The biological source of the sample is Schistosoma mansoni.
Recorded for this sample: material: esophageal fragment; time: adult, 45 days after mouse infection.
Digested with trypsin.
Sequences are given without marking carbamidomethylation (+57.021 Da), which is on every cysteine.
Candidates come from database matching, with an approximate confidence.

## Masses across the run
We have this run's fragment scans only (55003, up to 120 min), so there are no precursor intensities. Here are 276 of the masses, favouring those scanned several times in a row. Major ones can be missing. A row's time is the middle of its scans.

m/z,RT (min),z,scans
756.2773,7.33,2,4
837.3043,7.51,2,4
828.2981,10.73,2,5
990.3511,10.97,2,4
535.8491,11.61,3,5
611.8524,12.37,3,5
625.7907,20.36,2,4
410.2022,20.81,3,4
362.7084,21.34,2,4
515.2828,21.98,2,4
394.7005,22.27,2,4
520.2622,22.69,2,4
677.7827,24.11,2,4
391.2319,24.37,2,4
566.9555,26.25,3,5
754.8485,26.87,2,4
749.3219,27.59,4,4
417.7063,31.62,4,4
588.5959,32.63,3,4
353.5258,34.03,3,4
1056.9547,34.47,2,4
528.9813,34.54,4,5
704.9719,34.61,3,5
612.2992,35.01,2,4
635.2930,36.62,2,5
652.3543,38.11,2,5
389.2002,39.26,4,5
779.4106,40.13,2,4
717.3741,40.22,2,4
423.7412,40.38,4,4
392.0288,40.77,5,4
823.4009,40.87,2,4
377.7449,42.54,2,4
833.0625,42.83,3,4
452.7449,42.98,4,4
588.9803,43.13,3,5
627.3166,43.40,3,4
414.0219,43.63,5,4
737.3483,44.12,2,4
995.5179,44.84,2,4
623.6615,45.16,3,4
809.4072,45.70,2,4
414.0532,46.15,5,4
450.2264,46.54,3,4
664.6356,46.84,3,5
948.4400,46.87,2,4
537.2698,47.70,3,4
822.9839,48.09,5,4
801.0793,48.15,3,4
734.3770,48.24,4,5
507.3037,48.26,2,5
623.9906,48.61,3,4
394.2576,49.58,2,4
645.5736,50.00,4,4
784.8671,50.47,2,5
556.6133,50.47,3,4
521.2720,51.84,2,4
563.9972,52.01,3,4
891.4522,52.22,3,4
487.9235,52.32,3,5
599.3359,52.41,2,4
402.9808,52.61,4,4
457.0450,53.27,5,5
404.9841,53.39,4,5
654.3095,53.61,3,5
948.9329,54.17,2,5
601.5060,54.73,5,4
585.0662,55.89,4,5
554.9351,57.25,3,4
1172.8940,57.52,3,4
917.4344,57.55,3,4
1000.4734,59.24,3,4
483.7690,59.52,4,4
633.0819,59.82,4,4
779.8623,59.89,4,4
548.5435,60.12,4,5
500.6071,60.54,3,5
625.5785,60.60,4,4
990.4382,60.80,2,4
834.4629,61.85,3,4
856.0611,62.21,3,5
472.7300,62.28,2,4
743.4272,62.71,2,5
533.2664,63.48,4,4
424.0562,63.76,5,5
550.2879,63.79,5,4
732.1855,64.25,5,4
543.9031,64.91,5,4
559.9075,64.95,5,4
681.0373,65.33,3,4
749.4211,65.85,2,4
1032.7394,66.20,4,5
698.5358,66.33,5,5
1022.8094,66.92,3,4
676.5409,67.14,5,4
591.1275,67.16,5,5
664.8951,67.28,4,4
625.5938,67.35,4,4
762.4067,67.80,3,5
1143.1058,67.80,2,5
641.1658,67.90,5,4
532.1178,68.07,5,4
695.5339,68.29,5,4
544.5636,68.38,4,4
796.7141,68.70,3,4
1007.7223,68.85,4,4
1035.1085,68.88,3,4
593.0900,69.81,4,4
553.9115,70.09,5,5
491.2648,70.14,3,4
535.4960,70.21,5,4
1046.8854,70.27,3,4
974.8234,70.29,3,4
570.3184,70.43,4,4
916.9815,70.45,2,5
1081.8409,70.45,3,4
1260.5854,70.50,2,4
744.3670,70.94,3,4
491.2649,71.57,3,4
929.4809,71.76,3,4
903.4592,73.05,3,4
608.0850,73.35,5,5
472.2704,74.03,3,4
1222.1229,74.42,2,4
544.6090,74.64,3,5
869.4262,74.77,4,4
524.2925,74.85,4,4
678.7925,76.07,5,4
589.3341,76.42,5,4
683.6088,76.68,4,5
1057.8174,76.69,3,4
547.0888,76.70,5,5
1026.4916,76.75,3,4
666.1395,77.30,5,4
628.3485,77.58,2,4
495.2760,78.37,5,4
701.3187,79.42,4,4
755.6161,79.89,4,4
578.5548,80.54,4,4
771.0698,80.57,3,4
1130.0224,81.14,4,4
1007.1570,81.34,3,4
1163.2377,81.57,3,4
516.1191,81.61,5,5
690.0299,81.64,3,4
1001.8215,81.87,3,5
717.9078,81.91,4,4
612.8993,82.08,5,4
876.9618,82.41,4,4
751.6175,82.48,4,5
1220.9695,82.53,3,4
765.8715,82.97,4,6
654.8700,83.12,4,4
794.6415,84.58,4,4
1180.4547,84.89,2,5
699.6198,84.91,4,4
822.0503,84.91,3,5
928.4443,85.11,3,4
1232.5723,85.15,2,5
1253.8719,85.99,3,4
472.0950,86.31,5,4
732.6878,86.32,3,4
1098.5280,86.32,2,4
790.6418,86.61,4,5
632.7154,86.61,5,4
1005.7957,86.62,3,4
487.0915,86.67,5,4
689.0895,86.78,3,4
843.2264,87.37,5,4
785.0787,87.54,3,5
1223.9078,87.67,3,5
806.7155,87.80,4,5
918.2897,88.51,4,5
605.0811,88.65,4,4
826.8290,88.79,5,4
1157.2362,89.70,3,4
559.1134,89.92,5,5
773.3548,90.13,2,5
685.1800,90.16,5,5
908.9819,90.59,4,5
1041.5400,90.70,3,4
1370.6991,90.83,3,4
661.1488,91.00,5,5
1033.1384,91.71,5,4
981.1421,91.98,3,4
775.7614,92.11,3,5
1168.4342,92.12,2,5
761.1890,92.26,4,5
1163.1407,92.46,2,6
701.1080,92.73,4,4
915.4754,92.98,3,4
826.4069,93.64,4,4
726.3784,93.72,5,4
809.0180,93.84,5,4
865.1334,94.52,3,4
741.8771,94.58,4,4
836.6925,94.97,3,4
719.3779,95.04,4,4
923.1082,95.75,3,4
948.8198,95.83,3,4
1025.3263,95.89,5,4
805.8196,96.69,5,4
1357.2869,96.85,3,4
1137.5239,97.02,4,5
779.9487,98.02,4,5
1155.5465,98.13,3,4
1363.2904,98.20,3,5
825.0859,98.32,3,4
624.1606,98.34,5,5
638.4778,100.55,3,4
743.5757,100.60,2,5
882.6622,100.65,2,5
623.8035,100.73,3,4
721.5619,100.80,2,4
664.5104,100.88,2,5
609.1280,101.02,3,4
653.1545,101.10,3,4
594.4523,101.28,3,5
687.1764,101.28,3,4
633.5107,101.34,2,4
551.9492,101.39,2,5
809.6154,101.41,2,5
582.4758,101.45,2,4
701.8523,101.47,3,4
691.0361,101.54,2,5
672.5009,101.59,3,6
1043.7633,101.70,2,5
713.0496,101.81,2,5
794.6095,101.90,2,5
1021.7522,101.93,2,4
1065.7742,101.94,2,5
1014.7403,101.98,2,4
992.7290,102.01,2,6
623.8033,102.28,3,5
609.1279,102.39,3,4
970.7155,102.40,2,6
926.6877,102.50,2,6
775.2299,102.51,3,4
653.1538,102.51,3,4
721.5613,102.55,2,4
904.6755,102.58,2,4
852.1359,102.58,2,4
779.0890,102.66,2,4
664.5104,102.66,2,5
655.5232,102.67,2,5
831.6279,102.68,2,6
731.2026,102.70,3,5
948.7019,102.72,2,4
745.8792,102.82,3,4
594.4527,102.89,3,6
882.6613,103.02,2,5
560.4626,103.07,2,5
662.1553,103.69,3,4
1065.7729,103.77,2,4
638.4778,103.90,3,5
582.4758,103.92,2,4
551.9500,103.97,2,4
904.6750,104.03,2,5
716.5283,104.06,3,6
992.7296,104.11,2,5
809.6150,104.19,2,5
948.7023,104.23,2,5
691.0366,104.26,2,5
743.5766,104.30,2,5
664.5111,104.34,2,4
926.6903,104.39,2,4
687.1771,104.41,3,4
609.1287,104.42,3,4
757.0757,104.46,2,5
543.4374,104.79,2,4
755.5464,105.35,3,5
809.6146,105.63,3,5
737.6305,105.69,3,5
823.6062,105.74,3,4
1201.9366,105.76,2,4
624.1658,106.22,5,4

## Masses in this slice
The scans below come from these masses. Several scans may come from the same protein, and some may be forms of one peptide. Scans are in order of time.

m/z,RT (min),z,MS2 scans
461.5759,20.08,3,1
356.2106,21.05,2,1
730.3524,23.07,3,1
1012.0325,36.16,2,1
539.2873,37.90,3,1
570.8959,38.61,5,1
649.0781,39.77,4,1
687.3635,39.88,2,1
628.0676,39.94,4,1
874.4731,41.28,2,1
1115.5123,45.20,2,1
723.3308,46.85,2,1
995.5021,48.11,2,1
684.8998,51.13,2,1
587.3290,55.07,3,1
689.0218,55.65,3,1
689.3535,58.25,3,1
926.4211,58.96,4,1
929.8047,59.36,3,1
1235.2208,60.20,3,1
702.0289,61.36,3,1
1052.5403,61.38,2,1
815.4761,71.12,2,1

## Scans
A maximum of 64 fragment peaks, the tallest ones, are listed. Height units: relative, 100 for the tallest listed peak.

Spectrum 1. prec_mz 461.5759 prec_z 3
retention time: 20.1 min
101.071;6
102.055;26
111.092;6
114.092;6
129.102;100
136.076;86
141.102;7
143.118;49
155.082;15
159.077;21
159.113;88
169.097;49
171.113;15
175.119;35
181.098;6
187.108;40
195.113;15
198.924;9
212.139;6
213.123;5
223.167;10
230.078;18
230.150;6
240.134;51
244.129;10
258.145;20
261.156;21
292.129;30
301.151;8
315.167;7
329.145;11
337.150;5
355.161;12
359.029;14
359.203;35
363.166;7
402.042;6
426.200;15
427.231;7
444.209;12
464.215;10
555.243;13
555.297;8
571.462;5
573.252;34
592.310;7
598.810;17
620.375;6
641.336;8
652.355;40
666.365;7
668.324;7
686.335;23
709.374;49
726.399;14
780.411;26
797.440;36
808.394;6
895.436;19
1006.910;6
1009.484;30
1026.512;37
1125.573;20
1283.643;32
Putative peptide: VSAVNDAGPGRPSR 0.99
Fragment assignments:
  175.119 y1
  359.203 y3
  726.399 y7
  797.440 y8
  1026.512 y10
  1125.573 y11
  598.810 y12 2+
  1283.643 y13
  187.108 b2
  258.145 b3
  555.297 y5-NH3
  652.355 y6-NH3
  709.374 y7-NH3
  780.411 y8-NH3
  895.436 y9-NH3
  1009.484 y10-NH3
  169.097 b2-H2O
  240.134 b3-H2O
  159.113 a2
  230.150 a3
  143.118 internal AV-CO
  155.082 internal GP
  159.077 internal SA
  171.113 internal AV
  230.078 internal ND
  329.145 internal VND

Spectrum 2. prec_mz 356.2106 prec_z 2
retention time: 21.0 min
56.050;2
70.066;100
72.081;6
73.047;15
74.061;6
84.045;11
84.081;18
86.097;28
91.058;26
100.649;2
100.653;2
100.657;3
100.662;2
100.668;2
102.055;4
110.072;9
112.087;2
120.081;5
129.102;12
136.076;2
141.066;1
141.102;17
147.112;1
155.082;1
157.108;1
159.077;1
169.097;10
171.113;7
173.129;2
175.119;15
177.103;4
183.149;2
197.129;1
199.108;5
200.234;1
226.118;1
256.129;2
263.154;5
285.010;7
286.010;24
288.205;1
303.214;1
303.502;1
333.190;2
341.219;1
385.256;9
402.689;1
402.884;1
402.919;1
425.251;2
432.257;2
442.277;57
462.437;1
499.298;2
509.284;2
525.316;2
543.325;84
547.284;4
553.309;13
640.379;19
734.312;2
Putative peptide: APTGPIR 0.99
Fragment assignments:
  175.119 y1
  288.205 y2
  385.256 y3
  442.277 y4
  543.325 y5
  640.379 y6
  169.097 b2
  157.108 y1-H2O
  425.251 y4-NH3
  525.316 y5-H2O
  141.102 a2
  141.066 internal TG-H2O
  155.082 internal GP
  159.077 internal TG
  171.113 internal PT-CO
  199.108 internal PT
  256.129 internal PTG
  70.066 immonium P
  74.061 immonium T
  86.097 immonium L/I
  112.087 immonium R-NH3

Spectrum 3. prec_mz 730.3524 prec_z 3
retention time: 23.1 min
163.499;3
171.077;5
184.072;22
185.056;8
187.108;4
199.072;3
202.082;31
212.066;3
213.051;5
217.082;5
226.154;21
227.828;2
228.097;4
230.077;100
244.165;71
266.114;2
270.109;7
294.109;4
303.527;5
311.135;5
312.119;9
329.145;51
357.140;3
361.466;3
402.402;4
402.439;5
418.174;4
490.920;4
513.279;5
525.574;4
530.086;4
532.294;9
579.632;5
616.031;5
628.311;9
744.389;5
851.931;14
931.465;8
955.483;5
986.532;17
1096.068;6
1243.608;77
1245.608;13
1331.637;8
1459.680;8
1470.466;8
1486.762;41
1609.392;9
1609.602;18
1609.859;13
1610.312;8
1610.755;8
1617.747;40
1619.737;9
Putative peptide: NDVGTSEPSSSTRPIECKPK 0.90
Fragment assignments:
  244.165 y2
  532.294 y4
  1486.762 y13
  851.931 y15 2+
  230.077 b2
  329.145 b3
  226.154 y2-H2O
  212.066 b2-H2O
  213.051 b2-NH3
  311.135 b3-H2O
  312.119 b3-NH3
  202.082 a2
  199.072 internal SE-H2O
  217.082 internal SE
  418.174 internal ECK
  628.311 internal PIECK

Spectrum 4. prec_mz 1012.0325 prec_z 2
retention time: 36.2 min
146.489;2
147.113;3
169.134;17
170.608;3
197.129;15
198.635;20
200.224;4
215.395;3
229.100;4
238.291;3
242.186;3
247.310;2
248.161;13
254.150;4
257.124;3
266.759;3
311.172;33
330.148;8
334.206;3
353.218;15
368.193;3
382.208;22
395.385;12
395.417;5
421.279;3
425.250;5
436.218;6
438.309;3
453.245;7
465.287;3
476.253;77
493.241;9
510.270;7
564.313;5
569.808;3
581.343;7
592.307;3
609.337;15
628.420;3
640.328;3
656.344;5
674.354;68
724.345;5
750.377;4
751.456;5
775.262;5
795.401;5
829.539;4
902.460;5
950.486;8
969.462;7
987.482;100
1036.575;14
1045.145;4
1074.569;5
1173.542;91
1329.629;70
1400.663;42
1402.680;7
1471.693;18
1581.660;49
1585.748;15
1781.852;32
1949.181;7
Putative peptide: IKPVNAAGVGEPSEPTPMTK 0.99
Fragment assignments:
  147.113 y1
  248.161 y2
  476.253 y4
  674.354 y6
  987.482 y9
  1173.542 y11
  1329.629 y13
  1400.663 y14
  1471.693 y15
  1585.748 y16
  1781.852 y18
  242.186 b2
  438.309 b4
  751.456 b8
  1036.575 b11
  656.344 y6-H2O
  969.462 y9-H2O
  421.279 b4-NH3
  510.270 b11-NH3 2+
  169.134 internal PV-CO
  197.129 internal PV
  229.100 internal PM
  257.124 internal NAA
  311.172 internal PVN
  330.148 internal TPM
  382.208 internal PVNA
  453.245 internal PVNAA

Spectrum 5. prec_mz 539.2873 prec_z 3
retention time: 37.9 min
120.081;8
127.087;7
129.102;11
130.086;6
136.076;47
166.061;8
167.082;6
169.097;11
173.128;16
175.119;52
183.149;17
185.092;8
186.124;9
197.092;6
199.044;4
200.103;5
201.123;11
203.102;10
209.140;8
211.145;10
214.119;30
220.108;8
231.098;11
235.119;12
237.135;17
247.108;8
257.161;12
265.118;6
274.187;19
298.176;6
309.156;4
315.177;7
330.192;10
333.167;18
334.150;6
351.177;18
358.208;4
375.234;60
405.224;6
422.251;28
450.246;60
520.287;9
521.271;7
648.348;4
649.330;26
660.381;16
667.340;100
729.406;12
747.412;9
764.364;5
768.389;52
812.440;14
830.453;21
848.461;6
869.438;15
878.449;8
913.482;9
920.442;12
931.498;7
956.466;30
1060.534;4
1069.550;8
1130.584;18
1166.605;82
Putative peptide: VNVHPLSTTEYTVR 0.90; VNHVPLSTTEYTVR 0.10
These differ by one swap of neighbours.
Fragment assignments, taking the likeliest candidate:
  175.119 y1
  274.187 y2
  375.234 y3
  667.340 y5
  768.389 y6
  869.438 y7
  956.466 y8
  1069.550 y9
  1166.605 y10
  214.119 b2
  450.246 b4
  660.381 b6
  747.412 b7
  848.461 b8
  257.161 y2-NH3
  358.208 y3-NH3
  520.287 y4-H2O
  521.271 y4-NH3
  649.330 y5-H2O
  197.092 b2-NH3
  729.406 b7-H2O
  830.453 b8-H2O
  931.498 b9-H2O
  1060.534 b10-H2O
  186.124 a2
  422.251 a4
  173.128 internal LS-CO
  183.149 internal PL-CO
  185.092 internal TT-H2O
  201.123 internal LS
  203.102 internal TT
  209.140 internal VH-CO
  211.145 internal PL
  231.098 internal TE
  235.119 internal HP
  237.135 internal VH
  247.108 internal YT-H2O
  265.118 internal YT
  298.176 internal PLS
  351.177 internal NVH
  136.076 immonium Y

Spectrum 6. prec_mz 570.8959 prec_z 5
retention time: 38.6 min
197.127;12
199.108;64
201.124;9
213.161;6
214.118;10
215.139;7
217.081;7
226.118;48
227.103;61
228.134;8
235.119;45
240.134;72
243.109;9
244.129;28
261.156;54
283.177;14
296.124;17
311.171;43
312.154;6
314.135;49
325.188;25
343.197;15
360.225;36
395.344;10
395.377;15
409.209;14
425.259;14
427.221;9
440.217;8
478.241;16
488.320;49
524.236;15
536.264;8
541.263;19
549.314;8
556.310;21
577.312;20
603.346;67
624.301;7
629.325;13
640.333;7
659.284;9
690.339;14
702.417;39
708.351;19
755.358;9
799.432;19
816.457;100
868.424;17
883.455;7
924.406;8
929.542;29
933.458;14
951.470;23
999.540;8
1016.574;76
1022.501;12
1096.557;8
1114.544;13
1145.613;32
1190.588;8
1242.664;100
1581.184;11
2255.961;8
Putative peptide: ATAPHVMKDPSYPAAAPESLNVDKVNK 0.99
Fragment assignments:
  261.156 y2
  360.225 y3
  488.320 y4
  603.346 y5
  702.417 y6
  816.457 y7
  929.542 y8
  1016.574 y9
  1145.613 y10
  1242.664 y11
  244.129 b3
  478.241 b5
  577.312 b6
  708.351 b7
  951.470 b9
  343.197 y3-NH3
  799.432 y7-NH3
  999.540 y9-NH3
  226.118 b3-H2O
  690.339 b7-H2O
  933.458 b9-H2O
  549.314 a6
  199.108 internal PE-CO
  201.124 internal SL
  214.118 internal NV
  217.081 internal ES
  227.103 internal PE
  228.134 internal LN
  235.119 internal PH
  240.134 internal PAA
  296.124 internal PES-H2O
  311.171 internal PAAA
  314.135 internal PES
  427.221 internal PESL
  541.263 internal PESLN
  640.333 internal PESLNV

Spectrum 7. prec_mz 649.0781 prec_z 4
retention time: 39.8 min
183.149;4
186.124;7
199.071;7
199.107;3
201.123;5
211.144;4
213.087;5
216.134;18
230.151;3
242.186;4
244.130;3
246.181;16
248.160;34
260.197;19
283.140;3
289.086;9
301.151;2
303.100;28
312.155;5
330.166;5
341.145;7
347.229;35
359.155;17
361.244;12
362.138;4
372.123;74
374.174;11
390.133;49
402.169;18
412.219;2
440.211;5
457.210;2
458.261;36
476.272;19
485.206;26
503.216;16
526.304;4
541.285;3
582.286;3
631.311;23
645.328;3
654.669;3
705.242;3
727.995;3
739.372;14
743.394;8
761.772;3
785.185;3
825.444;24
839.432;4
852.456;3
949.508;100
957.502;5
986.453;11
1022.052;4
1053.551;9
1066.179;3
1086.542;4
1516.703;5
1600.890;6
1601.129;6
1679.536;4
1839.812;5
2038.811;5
Putative peptide: KKDSPDWEVATSDGKPITSNYVR 0.60
Fragment assignments:
  739.372 y6
  852.456 y7
  949.508 y8
  986.453 b8

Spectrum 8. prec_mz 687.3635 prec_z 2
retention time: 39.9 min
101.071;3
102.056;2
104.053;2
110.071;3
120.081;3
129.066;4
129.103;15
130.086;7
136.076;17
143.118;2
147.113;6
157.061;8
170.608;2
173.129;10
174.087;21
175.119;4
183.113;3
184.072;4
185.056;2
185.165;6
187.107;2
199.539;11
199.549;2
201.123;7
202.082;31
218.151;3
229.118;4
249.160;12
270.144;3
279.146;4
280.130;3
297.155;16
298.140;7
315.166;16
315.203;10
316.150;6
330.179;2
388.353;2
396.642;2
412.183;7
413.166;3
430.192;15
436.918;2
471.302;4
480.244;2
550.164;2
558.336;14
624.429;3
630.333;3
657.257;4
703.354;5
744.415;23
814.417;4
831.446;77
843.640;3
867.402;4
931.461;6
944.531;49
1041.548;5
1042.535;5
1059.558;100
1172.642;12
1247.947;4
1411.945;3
Putative peptide: NSIDLSWSRPAK 0.99
Fragment assignments:
  147.113 y1
  218.151 y2
  315.203 y3
  471.302 y4
  558.336 y5
  744.415 y6
  831.446 y7
  944.531 y8
  1059.558 y9
  1172.642 y10
  202.082 b2
  315.166 b3
  430.192 b4
  129.103 y1-H2O
  130.086 y1-NH3
  201.123 y2-NH3
  814.417 y7-NH3
  1041.548 y9-H2O
  1042.535 y9-NH3
  184.072 b2-H2O
  185.056 b2-NH3
  297.155 b3-H2O
  298.140 b3-NH3
  412.183 b4-H2O
  413.166 b4-NH3
  174.087 a2
  229.118 internal ID
  316.150 internal SID

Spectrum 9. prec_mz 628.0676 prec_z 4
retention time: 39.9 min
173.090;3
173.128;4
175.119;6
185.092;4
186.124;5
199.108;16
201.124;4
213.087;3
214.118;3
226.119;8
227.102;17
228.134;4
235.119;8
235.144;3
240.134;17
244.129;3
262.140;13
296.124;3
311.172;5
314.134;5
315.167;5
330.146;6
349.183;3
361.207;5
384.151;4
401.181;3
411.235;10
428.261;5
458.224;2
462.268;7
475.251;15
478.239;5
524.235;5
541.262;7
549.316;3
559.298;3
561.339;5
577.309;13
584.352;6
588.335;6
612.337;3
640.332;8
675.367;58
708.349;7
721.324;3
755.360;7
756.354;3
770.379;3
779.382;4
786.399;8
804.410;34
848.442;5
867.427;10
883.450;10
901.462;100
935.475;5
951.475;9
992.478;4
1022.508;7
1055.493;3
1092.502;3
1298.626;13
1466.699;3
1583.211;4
Against scan 6, this peptide measures about 341.20 Da lighter. Recurring here: that scan's b3, b5, b6, b7 and b9. Shifted by that mass: that scan's y5 to 262.140 (y2 here), y6 to 361.207 (y3 here), y7 to 475.251 (y4 here), y8 to 588.335 (y5 here), y9 to 675.367 (y6 here).
Putative peptide: ATAPHVMKDPSYPAAAPESLNVDK 0.99
Fragment assignments:
  262.140 y2
  361.207 y3
  475.251 y4
  588.335 y5
  675.367 y6
  804.410 y7
  901.462 y8
  173.090 b2
  244.129 b3
  478.239 b5
  577.309 b6
  708.349 b7
  951.475 b9
  1298.626 b12
  1466.699 b14
  458.224 y4-NH3
  786.399 y7-H2O
  883.450 y8-H2O
  226.119 b3-H2O
  559.298 b6-H2O
  549.316 a6
  173.128 internal SL-CO
  185.092 internal PS
  186.124 internal NV-CO
  199.108 internal PE-CO
  201.124 internal SL
  213.087 internal DP
  214.118 internal NV
  227.102 internal PE
  228.134 internal LN
  235.119 internal PH
  240.134 internal PAA
  296.124 internal PES-H2O
  311.172 internal PAAA
  314.134 internal PES
  315.167 internal SLN
  541.262 internal PESLN
  640.332 internal PESLNV

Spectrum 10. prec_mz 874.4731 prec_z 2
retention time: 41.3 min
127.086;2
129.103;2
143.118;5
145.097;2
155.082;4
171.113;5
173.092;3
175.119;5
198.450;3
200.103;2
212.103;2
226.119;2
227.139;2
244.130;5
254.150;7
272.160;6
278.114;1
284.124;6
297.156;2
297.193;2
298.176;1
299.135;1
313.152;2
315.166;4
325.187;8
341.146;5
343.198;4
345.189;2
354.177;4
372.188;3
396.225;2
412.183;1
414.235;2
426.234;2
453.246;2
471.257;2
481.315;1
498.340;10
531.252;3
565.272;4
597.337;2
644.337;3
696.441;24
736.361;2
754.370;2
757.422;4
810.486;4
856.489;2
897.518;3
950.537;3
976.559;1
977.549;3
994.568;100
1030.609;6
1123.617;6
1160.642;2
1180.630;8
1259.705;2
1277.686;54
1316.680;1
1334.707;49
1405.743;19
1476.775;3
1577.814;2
Putative peptide: AVTAAGPGEPSNPTPIIR 0.99
Fragment assignments:
  175.119 y1
  498.340 y4
  696.441 y6
  810.486 y7
  897.518 y8
  994.568 y9
  1123.617 y10
  1180.630 y11
  1277.686 y12
  1334.707 y13
  1405.743 y14
  1476.775 y15
  171.113 b2
  272.160 b3
  343.198 b4
  414.235 b5
  471.257 b6
  754.370 b9
  481.315 y4-NH3
  976.559 y9-H2O
  977.549 y9-NH3
  254.150 b3-H2O
  325.187 b4-H2O
  396.225 b5-H2O
  453.246 b6-H2O
  736.361 b9-H2O
  143.118 a2
  127.086 internal GP-CO
  145.097 internal TA-CO
  155.082 internal GP
  173.092 internal TA
  200.103 internal AAG
  212.103 internal NP
  226.119 internal AGP
  244.130 internal TAA
  284.124 internal PGE
  297.156 internal AAGP
  299.135 internal PSN
  313.152 internal NPT
  341.146 internal GPGE

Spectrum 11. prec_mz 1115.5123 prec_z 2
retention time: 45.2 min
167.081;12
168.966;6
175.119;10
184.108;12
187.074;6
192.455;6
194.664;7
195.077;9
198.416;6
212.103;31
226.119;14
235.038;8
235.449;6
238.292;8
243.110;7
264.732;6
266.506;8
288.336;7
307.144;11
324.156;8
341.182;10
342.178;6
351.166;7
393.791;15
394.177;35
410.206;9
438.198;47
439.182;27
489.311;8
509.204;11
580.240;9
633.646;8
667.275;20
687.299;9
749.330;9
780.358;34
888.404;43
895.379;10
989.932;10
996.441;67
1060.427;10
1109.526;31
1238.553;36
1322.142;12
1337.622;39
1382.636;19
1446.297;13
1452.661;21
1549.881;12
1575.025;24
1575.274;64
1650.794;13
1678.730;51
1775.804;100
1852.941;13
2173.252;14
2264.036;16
Putative peptide: DKPNPPEDVEITDLSADSCK 0.99
Fragment assignments:
  307.144 y2
  394.177 y3
  509.204 y4
  580.240 y5
  667.275 y6
  780.358 y7
  895.379 y8
  996.441 y9
  1109.526 y10
  1238.553 y11
  1337.622 y12
  1452.661 y13
  1678.730 y15
  1775.804 y16
  888.404 y16 2+
  341.182 b3
  1650.794 b15
  226.119 b2-H2O
  324.156 b3-NH3
  438.198 b4-NH3
  184.108 internal PN-CO
  212.103 internal PN
  439.182 internal PPED

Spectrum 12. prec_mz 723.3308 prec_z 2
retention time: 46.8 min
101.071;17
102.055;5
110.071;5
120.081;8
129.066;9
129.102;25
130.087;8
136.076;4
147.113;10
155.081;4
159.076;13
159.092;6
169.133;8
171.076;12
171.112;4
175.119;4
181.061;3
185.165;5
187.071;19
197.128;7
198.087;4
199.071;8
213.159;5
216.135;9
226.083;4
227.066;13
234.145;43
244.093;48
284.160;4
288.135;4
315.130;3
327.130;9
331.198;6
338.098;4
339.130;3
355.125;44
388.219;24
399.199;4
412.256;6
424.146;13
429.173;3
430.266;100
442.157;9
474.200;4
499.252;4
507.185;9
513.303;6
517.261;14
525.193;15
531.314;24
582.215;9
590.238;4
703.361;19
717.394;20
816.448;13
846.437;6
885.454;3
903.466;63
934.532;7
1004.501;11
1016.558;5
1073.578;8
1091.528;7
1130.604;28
Putative peptide: [Gln->pyro-Glu]-QDQSTGEWTPVSK 0.99
Fragment assignments:
  147.113 y1
  234.145 y2
  430.266 y4
  531.314 y5
  717.394 y6
  846.437 y7
  1004.501 y9
  1091.528 y10
  227.066 b2
  355.125 b3
  442.157 b4
  129.102 y1-H2O
  130.087 y1-NH3
  216.135 y2-H2O
  412.256 y4-H2O
  513.303 y5-H2O
  885.454 y8-H2O
  338.098 b3-NH3
  424.146 b4-H2O
  525.193 b5-H2O
  582.215 b6-H2O
  199.071 a2
  327.130 a3
  159.076 internal TG
  169.133 internal PV-CO
  197.128 internal PV
  284.160 internal PVS
  288.135 internal WT
  474.200 internal TGEW
  101.071 immonium Q
  102.055 immonium E
  159.092 immonium W
Probably mixed in: DAGAGGLSLSVEGPSK/2 at m/z 722.87, with b2 187.071, b3 244.093, b4 315.130, y3 331.198, y4 388.219, b6 429.173, y5 517.261, y7 703.361, y8 816.448, y10 1016.558, y11 1073.578, y12 1130.604

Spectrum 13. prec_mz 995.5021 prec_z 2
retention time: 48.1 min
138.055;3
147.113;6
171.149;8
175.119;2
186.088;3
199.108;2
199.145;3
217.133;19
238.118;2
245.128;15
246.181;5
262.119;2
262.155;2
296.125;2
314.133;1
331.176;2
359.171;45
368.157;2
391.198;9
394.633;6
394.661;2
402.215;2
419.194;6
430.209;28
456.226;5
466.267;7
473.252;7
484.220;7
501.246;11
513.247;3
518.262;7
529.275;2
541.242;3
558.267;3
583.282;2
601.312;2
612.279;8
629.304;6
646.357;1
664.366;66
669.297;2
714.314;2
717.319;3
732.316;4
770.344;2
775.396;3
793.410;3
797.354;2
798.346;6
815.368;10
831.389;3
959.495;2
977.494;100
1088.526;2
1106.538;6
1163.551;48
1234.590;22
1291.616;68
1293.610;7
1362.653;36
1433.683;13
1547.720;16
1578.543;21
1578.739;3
Putative peptide: VVPFNAAGAGEPSEPTGYVK 0.99
Fragment assignments:
  147.113 y1
  246.181 y2
  466.267 y4
  664.366 y6
  793.410 y7
  977.494 y9
  1106.538 y10
  1163.551 y11
  1234.590 y12
  1291.616 y13
  1362.653 y14
  1433.683 y15
  1547.720 y16
  199.145 b2
  646.357 y6-H2O
  775.396 y7-H2O
  959.495 y9-H2O
  1088.526 y10-H2O
  171.149 a2
  186.088 internal NA
  199.108 internal PT
  217.133 internal PF-CO
  245.128 internal PF
  262.119 internal FN
  296.125 internal EPS-H2O
  314.133 internal EPS
  359.171 internal PFN
  419.194 internal PTGY
  430.209 internal PFNA
  501.246 internal PFNAA
  518.262 internal PTGYV
  558.267 internal PFNAAG

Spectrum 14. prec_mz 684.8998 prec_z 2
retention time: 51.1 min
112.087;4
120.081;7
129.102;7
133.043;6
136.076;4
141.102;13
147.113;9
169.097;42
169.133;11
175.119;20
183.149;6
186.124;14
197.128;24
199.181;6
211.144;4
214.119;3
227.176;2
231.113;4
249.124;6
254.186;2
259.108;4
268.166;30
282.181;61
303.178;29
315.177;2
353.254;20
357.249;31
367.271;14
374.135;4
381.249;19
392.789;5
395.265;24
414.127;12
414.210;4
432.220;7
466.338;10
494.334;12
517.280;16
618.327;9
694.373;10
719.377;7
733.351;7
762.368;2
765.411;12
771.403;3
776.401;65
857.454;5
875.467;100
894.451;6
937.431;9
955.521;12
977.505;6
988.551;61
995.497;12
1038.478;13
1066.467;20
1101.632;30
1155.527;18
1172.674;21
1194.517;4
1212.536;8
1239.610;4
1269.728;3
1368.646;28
Putative peptide: VPALIVGTTCPIK 0.99
Fragment assignments:
  147.113 y1
  357.249 y3
  517.280 y4
  618.327 y5
  719.377 y6
  776.401 y7
  875.467 y8
  988.551 y9
  1101.632 y10
  1172.674 y11
  1269.728 y12
  197.128 b2
  268.166 b3
  381.249 b4
  494.334 b5
  129.102 y1-H2O
  857.454 y8-H2O
  169.133 a2
  353.254 a4
  466.338 a5
  141.102 internal PA-CO
  169.097 internal PA
  183.149 internal PI-CO
  199.181 internal LI-CO
  211.144 internal PI
  227.176 internal LI
  282.181 internal PAL
  395.265 internal PALI
  133.043 immonium C(cam)
Probably mixed in: NVCTEAGMFAIR/2 at m/z 684.82, with y1 175.119, b2 214.119, y6 694.373, y7 765.411, y8 894.451, y9 995.497, y10 1155.527

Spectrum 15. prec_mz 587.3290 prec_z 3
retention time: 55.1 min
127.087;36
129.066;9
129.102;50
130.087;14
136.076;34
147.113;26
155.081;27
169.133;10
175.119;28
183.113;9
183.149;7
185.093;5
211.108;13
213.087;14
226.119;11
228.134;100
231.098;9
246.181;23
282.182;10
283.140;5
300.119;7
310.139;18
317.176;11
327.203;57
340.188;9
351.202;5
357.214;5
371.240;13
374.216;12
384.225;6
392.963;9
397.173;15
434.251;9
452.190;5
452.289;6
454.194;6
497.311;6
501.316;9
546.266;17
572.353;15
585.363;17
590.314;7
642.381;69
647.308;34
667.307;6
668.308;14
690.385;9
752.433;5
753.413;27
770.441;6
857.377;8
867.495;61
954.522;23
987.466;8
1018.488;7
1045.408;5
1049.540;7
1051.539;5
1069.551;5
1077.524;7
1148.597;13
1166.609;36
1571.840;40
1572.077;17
Putative peptide: INVLGPPDSPQGPLEVK 0.90
Fragment assignments:
  147.113 y1
  246.181 y2
  585.363 y5
  642.381 y6
  770.441 y7
  867.495 y8
  434.251 y8 2+
  954.522 y9
  1069.551 y10
  1166.609 y11
  228.134 b2
  327.203 b3
  497.311 b5
  129.102 y1-H2O
  130.087 y1-NH3
  357.214 y3-H2O
  752.433 y7-H2O
  753.413 y7-NH3
  1051.539 y10-H2O
  1148.597 y11-H2O
  211.108 b2-NH3
  127.087 internal GP-CO
  155.081 internal GP
  185.093 internal SP
  213.087 internal PD
  226.119 internal PQ
  283.140 internal PQG
  300.119 internal PDS
  310.139 internal PPD
  340.188 internal PLE
  384.225 internal NVLG
  397.173 internal PPDS

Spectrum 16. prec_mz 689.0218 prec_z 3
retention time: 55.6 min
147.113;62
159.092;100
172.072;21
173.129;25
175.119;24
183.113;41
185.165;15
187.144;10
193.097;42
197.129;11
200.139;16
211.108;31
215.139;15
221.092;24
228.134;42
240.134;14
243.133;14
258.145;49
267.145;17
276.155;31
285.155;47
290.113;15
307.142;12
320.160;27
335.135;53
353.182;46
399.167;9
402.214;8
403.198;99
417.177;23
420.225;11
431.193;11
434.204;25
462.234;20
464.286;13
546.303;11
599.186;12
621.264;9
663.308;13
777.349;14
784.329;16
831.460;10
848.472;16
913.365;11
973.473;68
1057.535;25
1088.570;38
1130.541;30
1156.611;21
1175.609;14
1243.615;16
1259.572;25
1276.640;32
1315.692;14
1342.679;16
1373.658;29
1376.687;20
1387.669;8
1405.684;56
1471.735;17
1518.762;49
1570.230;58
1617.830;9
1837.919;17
Putative peptide: INGYVIEFRPVNGGSWEK 0.99
Fragment assignments:
  147.113 y1
  276.155 y2
  462.234 y3
  663.308 y6
  777.349 y7
  973.473 y9
  1276.640 y11
  1405.684 y12
  1518.762 y13
  1617.830 y14
  1837.919 y16
  228.134 b2
  285.155 b3
  258.145 y2-H2O
  1387.669 y12-H2O
  211.108 b2-NH3
  267.145 b3-H2O
  431.193 b4-NH3
  200.139 a2
  172.072 internal NG
  193.097 internal GY-CO
  197.129 internal PV
  215.139 internal IE-CO
  221.092 internal GY
  243.133 internal IE
  320.160 internal GYV
  335.135 internal NGY
  434.204 internal NGYV
  546.303 internal IEFR
  159.092 immonium W

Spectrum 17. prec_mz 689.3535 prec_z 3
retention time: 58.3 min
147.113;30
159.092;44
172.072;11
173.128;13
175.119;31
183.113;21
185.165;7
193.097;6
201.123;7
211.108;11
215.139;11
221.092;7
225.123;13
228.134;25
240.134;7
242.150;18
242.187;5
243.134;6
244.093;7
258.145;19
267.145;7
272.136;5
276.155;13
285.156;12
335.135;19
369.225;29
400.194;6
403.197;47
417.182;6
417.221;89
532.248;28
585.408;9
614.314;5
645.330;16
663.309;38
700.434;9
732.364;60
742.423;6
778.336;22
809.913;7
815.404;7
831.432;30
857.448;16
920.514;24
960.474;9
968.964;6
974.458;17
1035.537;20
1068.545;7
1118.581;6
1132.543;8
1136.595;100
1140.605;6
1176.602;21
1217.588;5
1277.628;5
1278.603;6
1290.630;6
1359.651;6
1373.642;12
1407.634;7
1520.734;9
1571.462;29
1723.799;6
Relative to scan 16, this peptide measures about 1.00 Da heavier. Shared peaks include scan 16's b2, b3, y1, y2 and y6. Moved by the same mass: scan 16's y7 to 778.336, y9 to 974.458, y11 to 1277.628.
Putative peptide: INGYVIEFRPVN[Deamidated]GGSWEK 0.99
Fragment assignments:
  147.113 y1
  276.155 y2
  663.309 y6
  778.336 y7
  974.458 y9
  1277.628 y11
  809.913 y14 2+
  228.134 b2
  285.156 b3
  960.474 b17 2+
  258.145 y2-H2O
  211.108 b2-NH3
  267.145 b3-H2O
  335.135 internal NGY
  159.092 immonium W

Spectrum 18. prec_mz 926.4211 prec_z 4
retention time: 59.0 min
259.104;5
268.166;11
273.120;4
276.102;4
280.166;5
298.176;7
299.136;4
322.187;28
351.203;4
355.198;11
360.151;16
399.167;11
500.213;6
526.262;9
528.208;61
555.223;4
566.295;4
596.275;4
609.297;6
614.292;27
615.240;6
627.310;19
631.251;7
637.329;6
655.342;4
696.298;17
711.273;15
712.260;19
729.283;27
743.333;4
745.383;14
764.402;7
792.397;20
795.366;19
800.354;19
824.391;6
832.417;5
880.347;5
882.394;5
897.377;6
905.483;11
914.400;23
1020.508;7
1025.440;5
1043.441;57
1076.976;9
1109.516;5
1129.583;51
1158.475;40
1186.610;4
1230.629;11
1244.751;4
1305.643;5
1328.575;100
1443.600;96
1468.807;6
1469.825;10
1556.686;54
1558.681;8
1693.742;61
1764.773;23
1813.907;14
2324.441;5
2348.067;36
Putative peptide: NSPDWEPAVSGNTPVTGTQAHIDGLDENGEYEFR 0.90
Fragment assignments:
  322.187 y2
  614.292 y4
  743.333 y5
  800.354 y6
  914.400 y7
  1043.441 y8
  1158.475 y9
  1328.575 y11
  1443.600 y12
  1556.686 y13
  1693.742 y14
  1764.773 y15
  2348.067 y21
  299.136 b3
  729.283 b6
  897.377 b8
  1025.440 y8-H2O
  711.273 b6-H2O
  712.260 b6-NH3
  880.347 b8-NH3
  259.104 internal SGN
  268.166 internal PAV
  273.120 internal GNT
  280.166 internal TPV-H2O
  298.176 internal TPV
  355.198 internal PAVS
  360.151 internal SGNT
  399.167 internal PDW
  526.262 internal PAVSGN
  528.208 internal PDWE
  696.298 internal PDWEPA
Probably mixed in: LLVSPRPPSPVTHSPPPEIAQSLATPSLSPSLDSAR/4 at m/z 926.25, with y7 745.383, y8 832.417, y11 1129.583, y12 1230.629

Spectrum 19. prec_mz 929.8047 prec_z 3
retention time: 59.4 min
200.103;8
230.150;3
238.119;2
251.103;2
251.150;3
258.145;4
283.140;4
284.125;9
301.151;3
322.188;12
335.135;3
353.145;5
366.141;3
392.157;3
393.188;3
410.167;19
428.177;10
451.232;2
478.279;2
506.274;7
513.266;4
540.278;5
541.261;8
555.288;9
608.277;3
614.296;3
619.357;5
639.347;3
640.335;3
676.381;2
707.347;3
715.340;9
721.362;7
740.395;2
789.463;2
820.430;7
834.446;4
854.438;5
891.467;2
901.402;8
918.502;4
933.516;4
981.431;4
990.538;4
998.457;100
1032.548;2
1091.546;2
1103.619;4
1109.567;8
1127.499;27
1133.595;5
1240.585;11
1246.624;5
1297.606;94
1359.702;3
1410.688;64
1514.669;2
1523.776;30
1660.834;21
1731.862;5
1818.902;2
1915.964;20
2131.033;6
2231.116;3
Putative peptide: QATSGLVTNPSAHLIGLEPGETYEFR 0.99
Fragment assignments:
  322.188 y2
  451.232 y3
  614.296 y4
  715.340 y5
  901.402 y7
  998.457 y8
  1127.499 y9
  1240.585 y10
  1297.606 y11
  1410.688 y12
  1523.776 y13
  1660.834 y14
  1731.862 y15
  1818.902 y16
  1915.964 y17
  2131.033 y19
  200.103 b2
  301.151 b3
  981.431 y8-NH3
  283.140 b3-H2O
  284.125 b3-NH3
  428.177 b5-NH3
  540.278 b6-H2O
  541.261 b6-NH3
  639.347 b7-H2O
  640.335 b7-NH3
  740.395 b8-H2O
  854.438 b9-H2O
  1109.567 b12-H2O
  1246.624 b13-H2O
  1359.702 b14-H2O
  251.150 internal HL
  258.145 internal SGL
  393.188 internal PSAH
  506.274 internal PSAHL
  619.357 internal PSAHLI

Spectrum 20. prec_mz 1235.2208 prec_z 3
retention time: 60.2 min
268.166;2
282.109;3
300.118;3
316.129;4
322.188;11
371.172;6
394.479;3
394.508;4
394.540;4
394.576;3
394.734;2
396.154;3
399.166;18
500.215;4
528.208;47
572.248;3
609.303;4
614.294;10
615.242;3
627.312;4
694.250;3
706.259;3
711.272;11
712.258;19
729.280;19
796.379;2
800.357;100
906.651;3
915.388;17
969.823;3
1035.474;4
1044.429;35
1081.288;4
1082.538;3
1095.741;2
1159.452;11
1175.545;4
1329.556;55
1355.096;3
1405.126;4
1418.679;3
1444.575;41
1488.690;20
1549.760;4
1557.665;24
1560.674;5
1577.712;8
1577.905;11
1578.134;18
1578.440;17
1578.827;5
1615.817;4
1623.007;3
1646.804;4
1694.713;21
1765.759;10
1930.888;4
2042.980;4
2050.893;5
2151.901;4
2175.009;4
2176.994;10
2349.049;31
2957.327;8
Against scan 18, the neutral mass is about 0.99 Da heavier. Shared peaks include that scan's b6, y2, y4 and y6. Shifted by that mass: scan 18's y7 to 915.388, y8 to 1044.429, y9 to 1159.452, y11 to 1329.556, y12 to 1444.575.
Putative peptide: NSPDWEPAVSGNTPVTGTQAHIDGLDEN[Deamidated]GEYEFR 0.90
Fragment assignments:
  322.188 y2
  614.294 y4
  800.357 y6
  915.388 y7
  1044.429 y8
  1159.452 y9
  1329.556 y11
  1444.575 y12
  1557.665 y13
  1694.713 y14
  1765.759 y15
  2349.049 y21
  729.280 b6
  2957.327 y28-H2O
  282.109 b3-NH3
  396.154 b4-H2O
  711.272 b6-H2O
  712.258 b6-NH3
  268.166 internal PAV
  300.118 internal SPD
  316.129 internal WE
  399.166 internal PDW
  528.208 internal PDWE

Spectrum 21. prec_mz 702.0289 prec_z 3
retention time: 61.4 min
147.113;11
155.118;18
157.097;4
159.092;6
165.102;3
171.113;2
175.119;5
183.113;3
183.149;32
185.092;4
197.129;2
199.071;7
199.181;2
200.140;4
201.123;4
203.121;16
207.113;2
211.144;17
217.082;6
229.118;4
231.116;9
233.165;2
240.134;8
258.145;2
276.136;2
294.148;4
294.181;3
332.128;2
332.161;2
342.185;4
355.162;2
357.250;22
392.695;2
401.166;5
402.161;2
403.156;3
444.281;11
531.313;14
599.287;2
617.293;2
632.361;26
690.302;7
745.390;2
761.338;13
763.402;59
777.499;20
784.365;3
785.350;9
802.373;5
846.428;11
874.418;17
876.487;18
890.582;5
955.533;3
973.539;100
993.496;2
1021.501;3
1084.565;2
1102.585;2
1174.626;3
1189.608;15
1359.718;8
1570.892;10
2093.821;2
Putative peptide: VMAENSLGLSEPLMTSSPIK 0.99
Fragment assignments:
  147.113 y1
  357.250 y3
  444.281 y4
  531.313 y5
  632.361 y6
  763.402 y7
  876.487 y8
  973.539 y9
  1102.585 y10
  1189.608 y11
  1359.718 y13
  231.116 b2
  802.373 b8
  745.390 y7-H2O
  955.533 y9-H2O
  1084.565 y10-H2O
  784.365 b8-H2O
  785.350 b8-NH3
  203.121 a2
  157.097 internal SP-CO
  171.113 internal LG
  183.113 internal SL-H2O
  183.149 internal PL-CO
  185.092 internal SP
  199.071 internal SE-H2O
  201.123 internal SL
  211.144 internal PL
  217.082 internal SE
  240.134 internal SLG-H2O
  258.145 internal SLG
  332.128 internal MAE
  342.185 internal PLM
  402.161 internal AENS
  617.293 internal PLMTSS

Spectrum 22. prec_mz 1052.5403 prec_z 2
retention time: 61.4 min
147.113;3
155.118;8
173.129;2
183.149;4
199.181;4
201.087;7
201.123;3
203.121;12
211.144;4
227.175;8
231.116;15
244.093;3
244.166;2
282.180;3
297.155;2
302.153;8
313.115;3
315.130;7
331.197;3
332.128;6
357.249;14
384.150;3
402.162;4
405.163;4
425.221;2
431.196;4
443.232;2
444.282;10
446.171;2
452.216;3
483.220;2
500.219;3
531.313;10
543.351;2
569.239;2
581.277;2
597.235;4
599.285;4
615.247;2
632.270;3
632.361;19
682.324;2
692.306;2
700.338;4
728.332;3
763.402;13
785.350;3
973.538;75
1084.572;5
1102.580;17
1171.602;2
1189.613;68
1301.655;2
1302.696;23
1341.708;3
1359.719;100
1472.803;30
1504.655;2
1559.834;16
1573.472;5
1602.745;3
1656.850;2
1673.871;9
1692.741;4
The same neutral mass as scan 21, in a different charge state and at about the same time. Recurring here: that scan's y4, y5, y6, y7, y9, y10, y11 and y13.
Putative peptide: VMAENSLGLSEPLMTSSPIK 0.99
Fragment assignments:
  147.113 y1
  357.249 y3
  444.282 y4
  531.313 y5
  632.361 y6
  763.402 y7
  973.538 y9
  1102.580 y10
  1189.613 y11
  1302.696 y12
  1359.719 y13
  1472.803 y14
  1559.834 y15
  1673.871 y16
  231.116 b2
  302.153 b3
  431.196 b4
  632.270 b6
  1084.572 y10-H2O
  1171.602 y11-H2O
  1341.708 y13-H2O
  1656.850 y16-NH3
  615.247 b6-NH3
  728.332 b7-NH3
  785.350 b8-NH3
  203.121 a2
  173.129 internal SL-CO
  183.149 internal PL-CO
  201.087 internal AE
  201.123 internal SL
  211.144 internal PL
  244.093 internal EN
  315.130 internal AEN
  332.128 internal MAE
  402.162 internal AENS
  443.232 internal PLMT
  446.171 internal MAEN

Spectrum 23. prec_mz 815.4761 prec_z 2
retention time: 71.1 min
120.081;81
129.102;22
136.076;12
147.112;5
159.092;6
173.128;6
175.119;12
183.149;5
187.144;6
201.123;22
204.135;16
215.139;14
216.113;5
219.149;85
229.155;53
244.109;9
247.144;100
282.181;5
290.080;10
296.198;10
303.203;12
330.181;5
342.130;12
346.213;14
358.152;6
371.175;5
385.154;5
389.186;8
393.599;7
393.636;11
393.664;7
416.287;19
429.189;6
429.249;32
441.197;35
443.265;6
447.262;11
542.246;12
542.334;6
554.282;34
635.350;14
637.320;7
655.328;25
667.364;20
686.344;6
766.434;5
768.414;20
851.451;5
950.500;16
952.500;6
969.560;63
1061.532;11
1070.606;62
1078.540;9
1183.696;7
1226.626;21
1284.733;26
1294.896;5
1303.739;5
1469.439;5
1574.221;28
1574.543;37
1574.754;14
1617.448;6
Putative peptide: FVVTITPDEVIIVGK 0.99
Fragment assignments:
  147.112 y1
  204.135 y2
  303.203 y3
  416.287 y4
  969.560 y9
  1070.606 y10
  1183.696 y11
  1284.733 y12
  247.144 b2
  346.213 b3
  447.262 b4
  129.102 y1-H2O
  429.249 b4-H2O
  542.334 b5-H2O
  219.149 a2
  173.128 internal VT-CO
  187.144 internal TI-CO
  201.123 internal VT
  215.139 internal TI
  342.130 internal PDE
  441.197 internal PDEV
  554.282 internal PDEVI
  667.364 internal PDEVII
  120.081 immonium F

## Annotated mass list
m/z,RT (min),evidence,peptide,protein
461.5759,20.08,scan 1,VSAVNDAGPGRPSR,non-specific serine/threonine protein kinase (A0A5K4ELN3)
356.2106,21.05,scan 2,APTGPIR,non-specific serine/threonine protein kinase (A0A5K4ELN3)
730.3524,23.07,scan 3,NDVGTSEPSSSTRPIECKPK,non-specific serine/threonine protein kinase (A0A5K4ELN3)
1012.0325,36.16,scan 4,IKPVNAAGVGEPSEPTPMTK,non-specific serine/threonine protein kinase (A0A5K4ELN3)
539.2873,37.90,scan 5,VNVHPLSTTEYTVR,non-specific serine/threonine protein kinase (A0A5K4ELN3)
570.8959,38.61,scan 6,ATAPHVMKDPSYPAAAPESLNVDKVNK,non-specific serine/threonine protein kinase (A0A5K4ELN3)
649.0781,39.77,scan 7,KKDSPDWEVATSDGKPITSNYVR (uncertain),"non-specific serine/threonine protein kinase (A0A5K4ELN3), if the peptide is right"
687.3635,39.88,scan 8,NSIDLSWSRPAK,non-specific serine/threonine protein kinase (A0A5K4ELN3)
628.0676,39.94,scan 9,ATAPHVMKDPSYPAAAPESLNVDK,non-specific serine/threonine protein kinase (A0A5K4ELN3)
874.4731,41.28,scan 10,AVTAAGPGEPSNPTPIIR,non-specific serine/threonine protein kinase (A0A5K4ELN3)
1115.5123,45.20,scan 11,DKPNPPEDVEITDLSADSCK,non-specific serine/threonine protein kinase (A0A5K4ELN3)
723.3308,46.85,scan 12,[Gln->pyro-Glu]-QDQSTGEWTPVSK,non-specific serine/threonine protein kinase (A0A5K4ELN3)
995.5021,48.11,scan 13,VVPFNAAGAGEPSEPTGYVK,non-specific serine/threonine protein kinase (A0A5K4ELN3)
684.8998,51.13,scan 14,VPALIVGTTCPIK,non-specific serine/threonine protein kinase (A0A5K4ELN3)
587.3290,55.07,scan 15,INVLGPPDSPQGPLEVK,non-specific serine/threonine protein kinase (A0A5K4ELN3)
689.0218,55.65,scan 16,INGYVIEFRPVNGGSWEK,non-specific serine/threonine protein kinase (A0A5K4ELN3)
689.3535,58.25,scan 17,INGYVIEFRPVN[Deamidated]GGSWEK,non-specific serine/threonine protein kinase (A0A5K4ELN3)
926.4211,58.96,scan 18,NSPDWEPAVSGNTPVTGTQAHIDGLDENGEYEFR,non-specific serine/threonine protein kinase (A0A5K4ELN3)
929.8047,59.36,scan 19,QATSGLVTNPSAHLIGLEPGETYEFR,non-specific serine/threonine protein kinase (A0A5K4ELN3)
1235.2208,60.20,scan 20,NSPDWEPAVSGNTPVTGTQAHIDGLDEN[Deamidated]GEYEFR,non-specific serine/threonine protein kinase (A0A5K4ELN3)
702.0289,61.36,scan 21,VMAENSLGLSEPLMTSSPIK,non-specific serine/threonine protein kinase (A0A5K4ELN3)
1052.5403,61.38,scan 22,VMAENSLGLSEPLMTSSPIK,non-specific serine/threonine protein kinase (A0A5K4ELN3)
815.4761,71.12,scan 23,FVVTITPDEVIIVGK,non-specific serine/threonine protein kinase (A0A5K4ELN3)

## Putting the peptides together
- Scans 1, 2, 3, 4, 5, 6, 8, 9, 10, 11, 12, 13, 14, 15, 16, 17, 18, 19, 20, 21, 22 and 23: 19 peptides of non-specific serine/threonine protein kinase (A0A5K4ELN3). These scans cover residues 3599-3610, 3627-3680, 3686-3705, 3737-3749, 3835-3901, 4166-4185, 4239-4252, 4264-4283, 4343-4357, 4384-4400, 4430-4442, 4522-4546, 4569-4588 and 4670-4687 of its 6393 residues. Scan 7 may belong here too.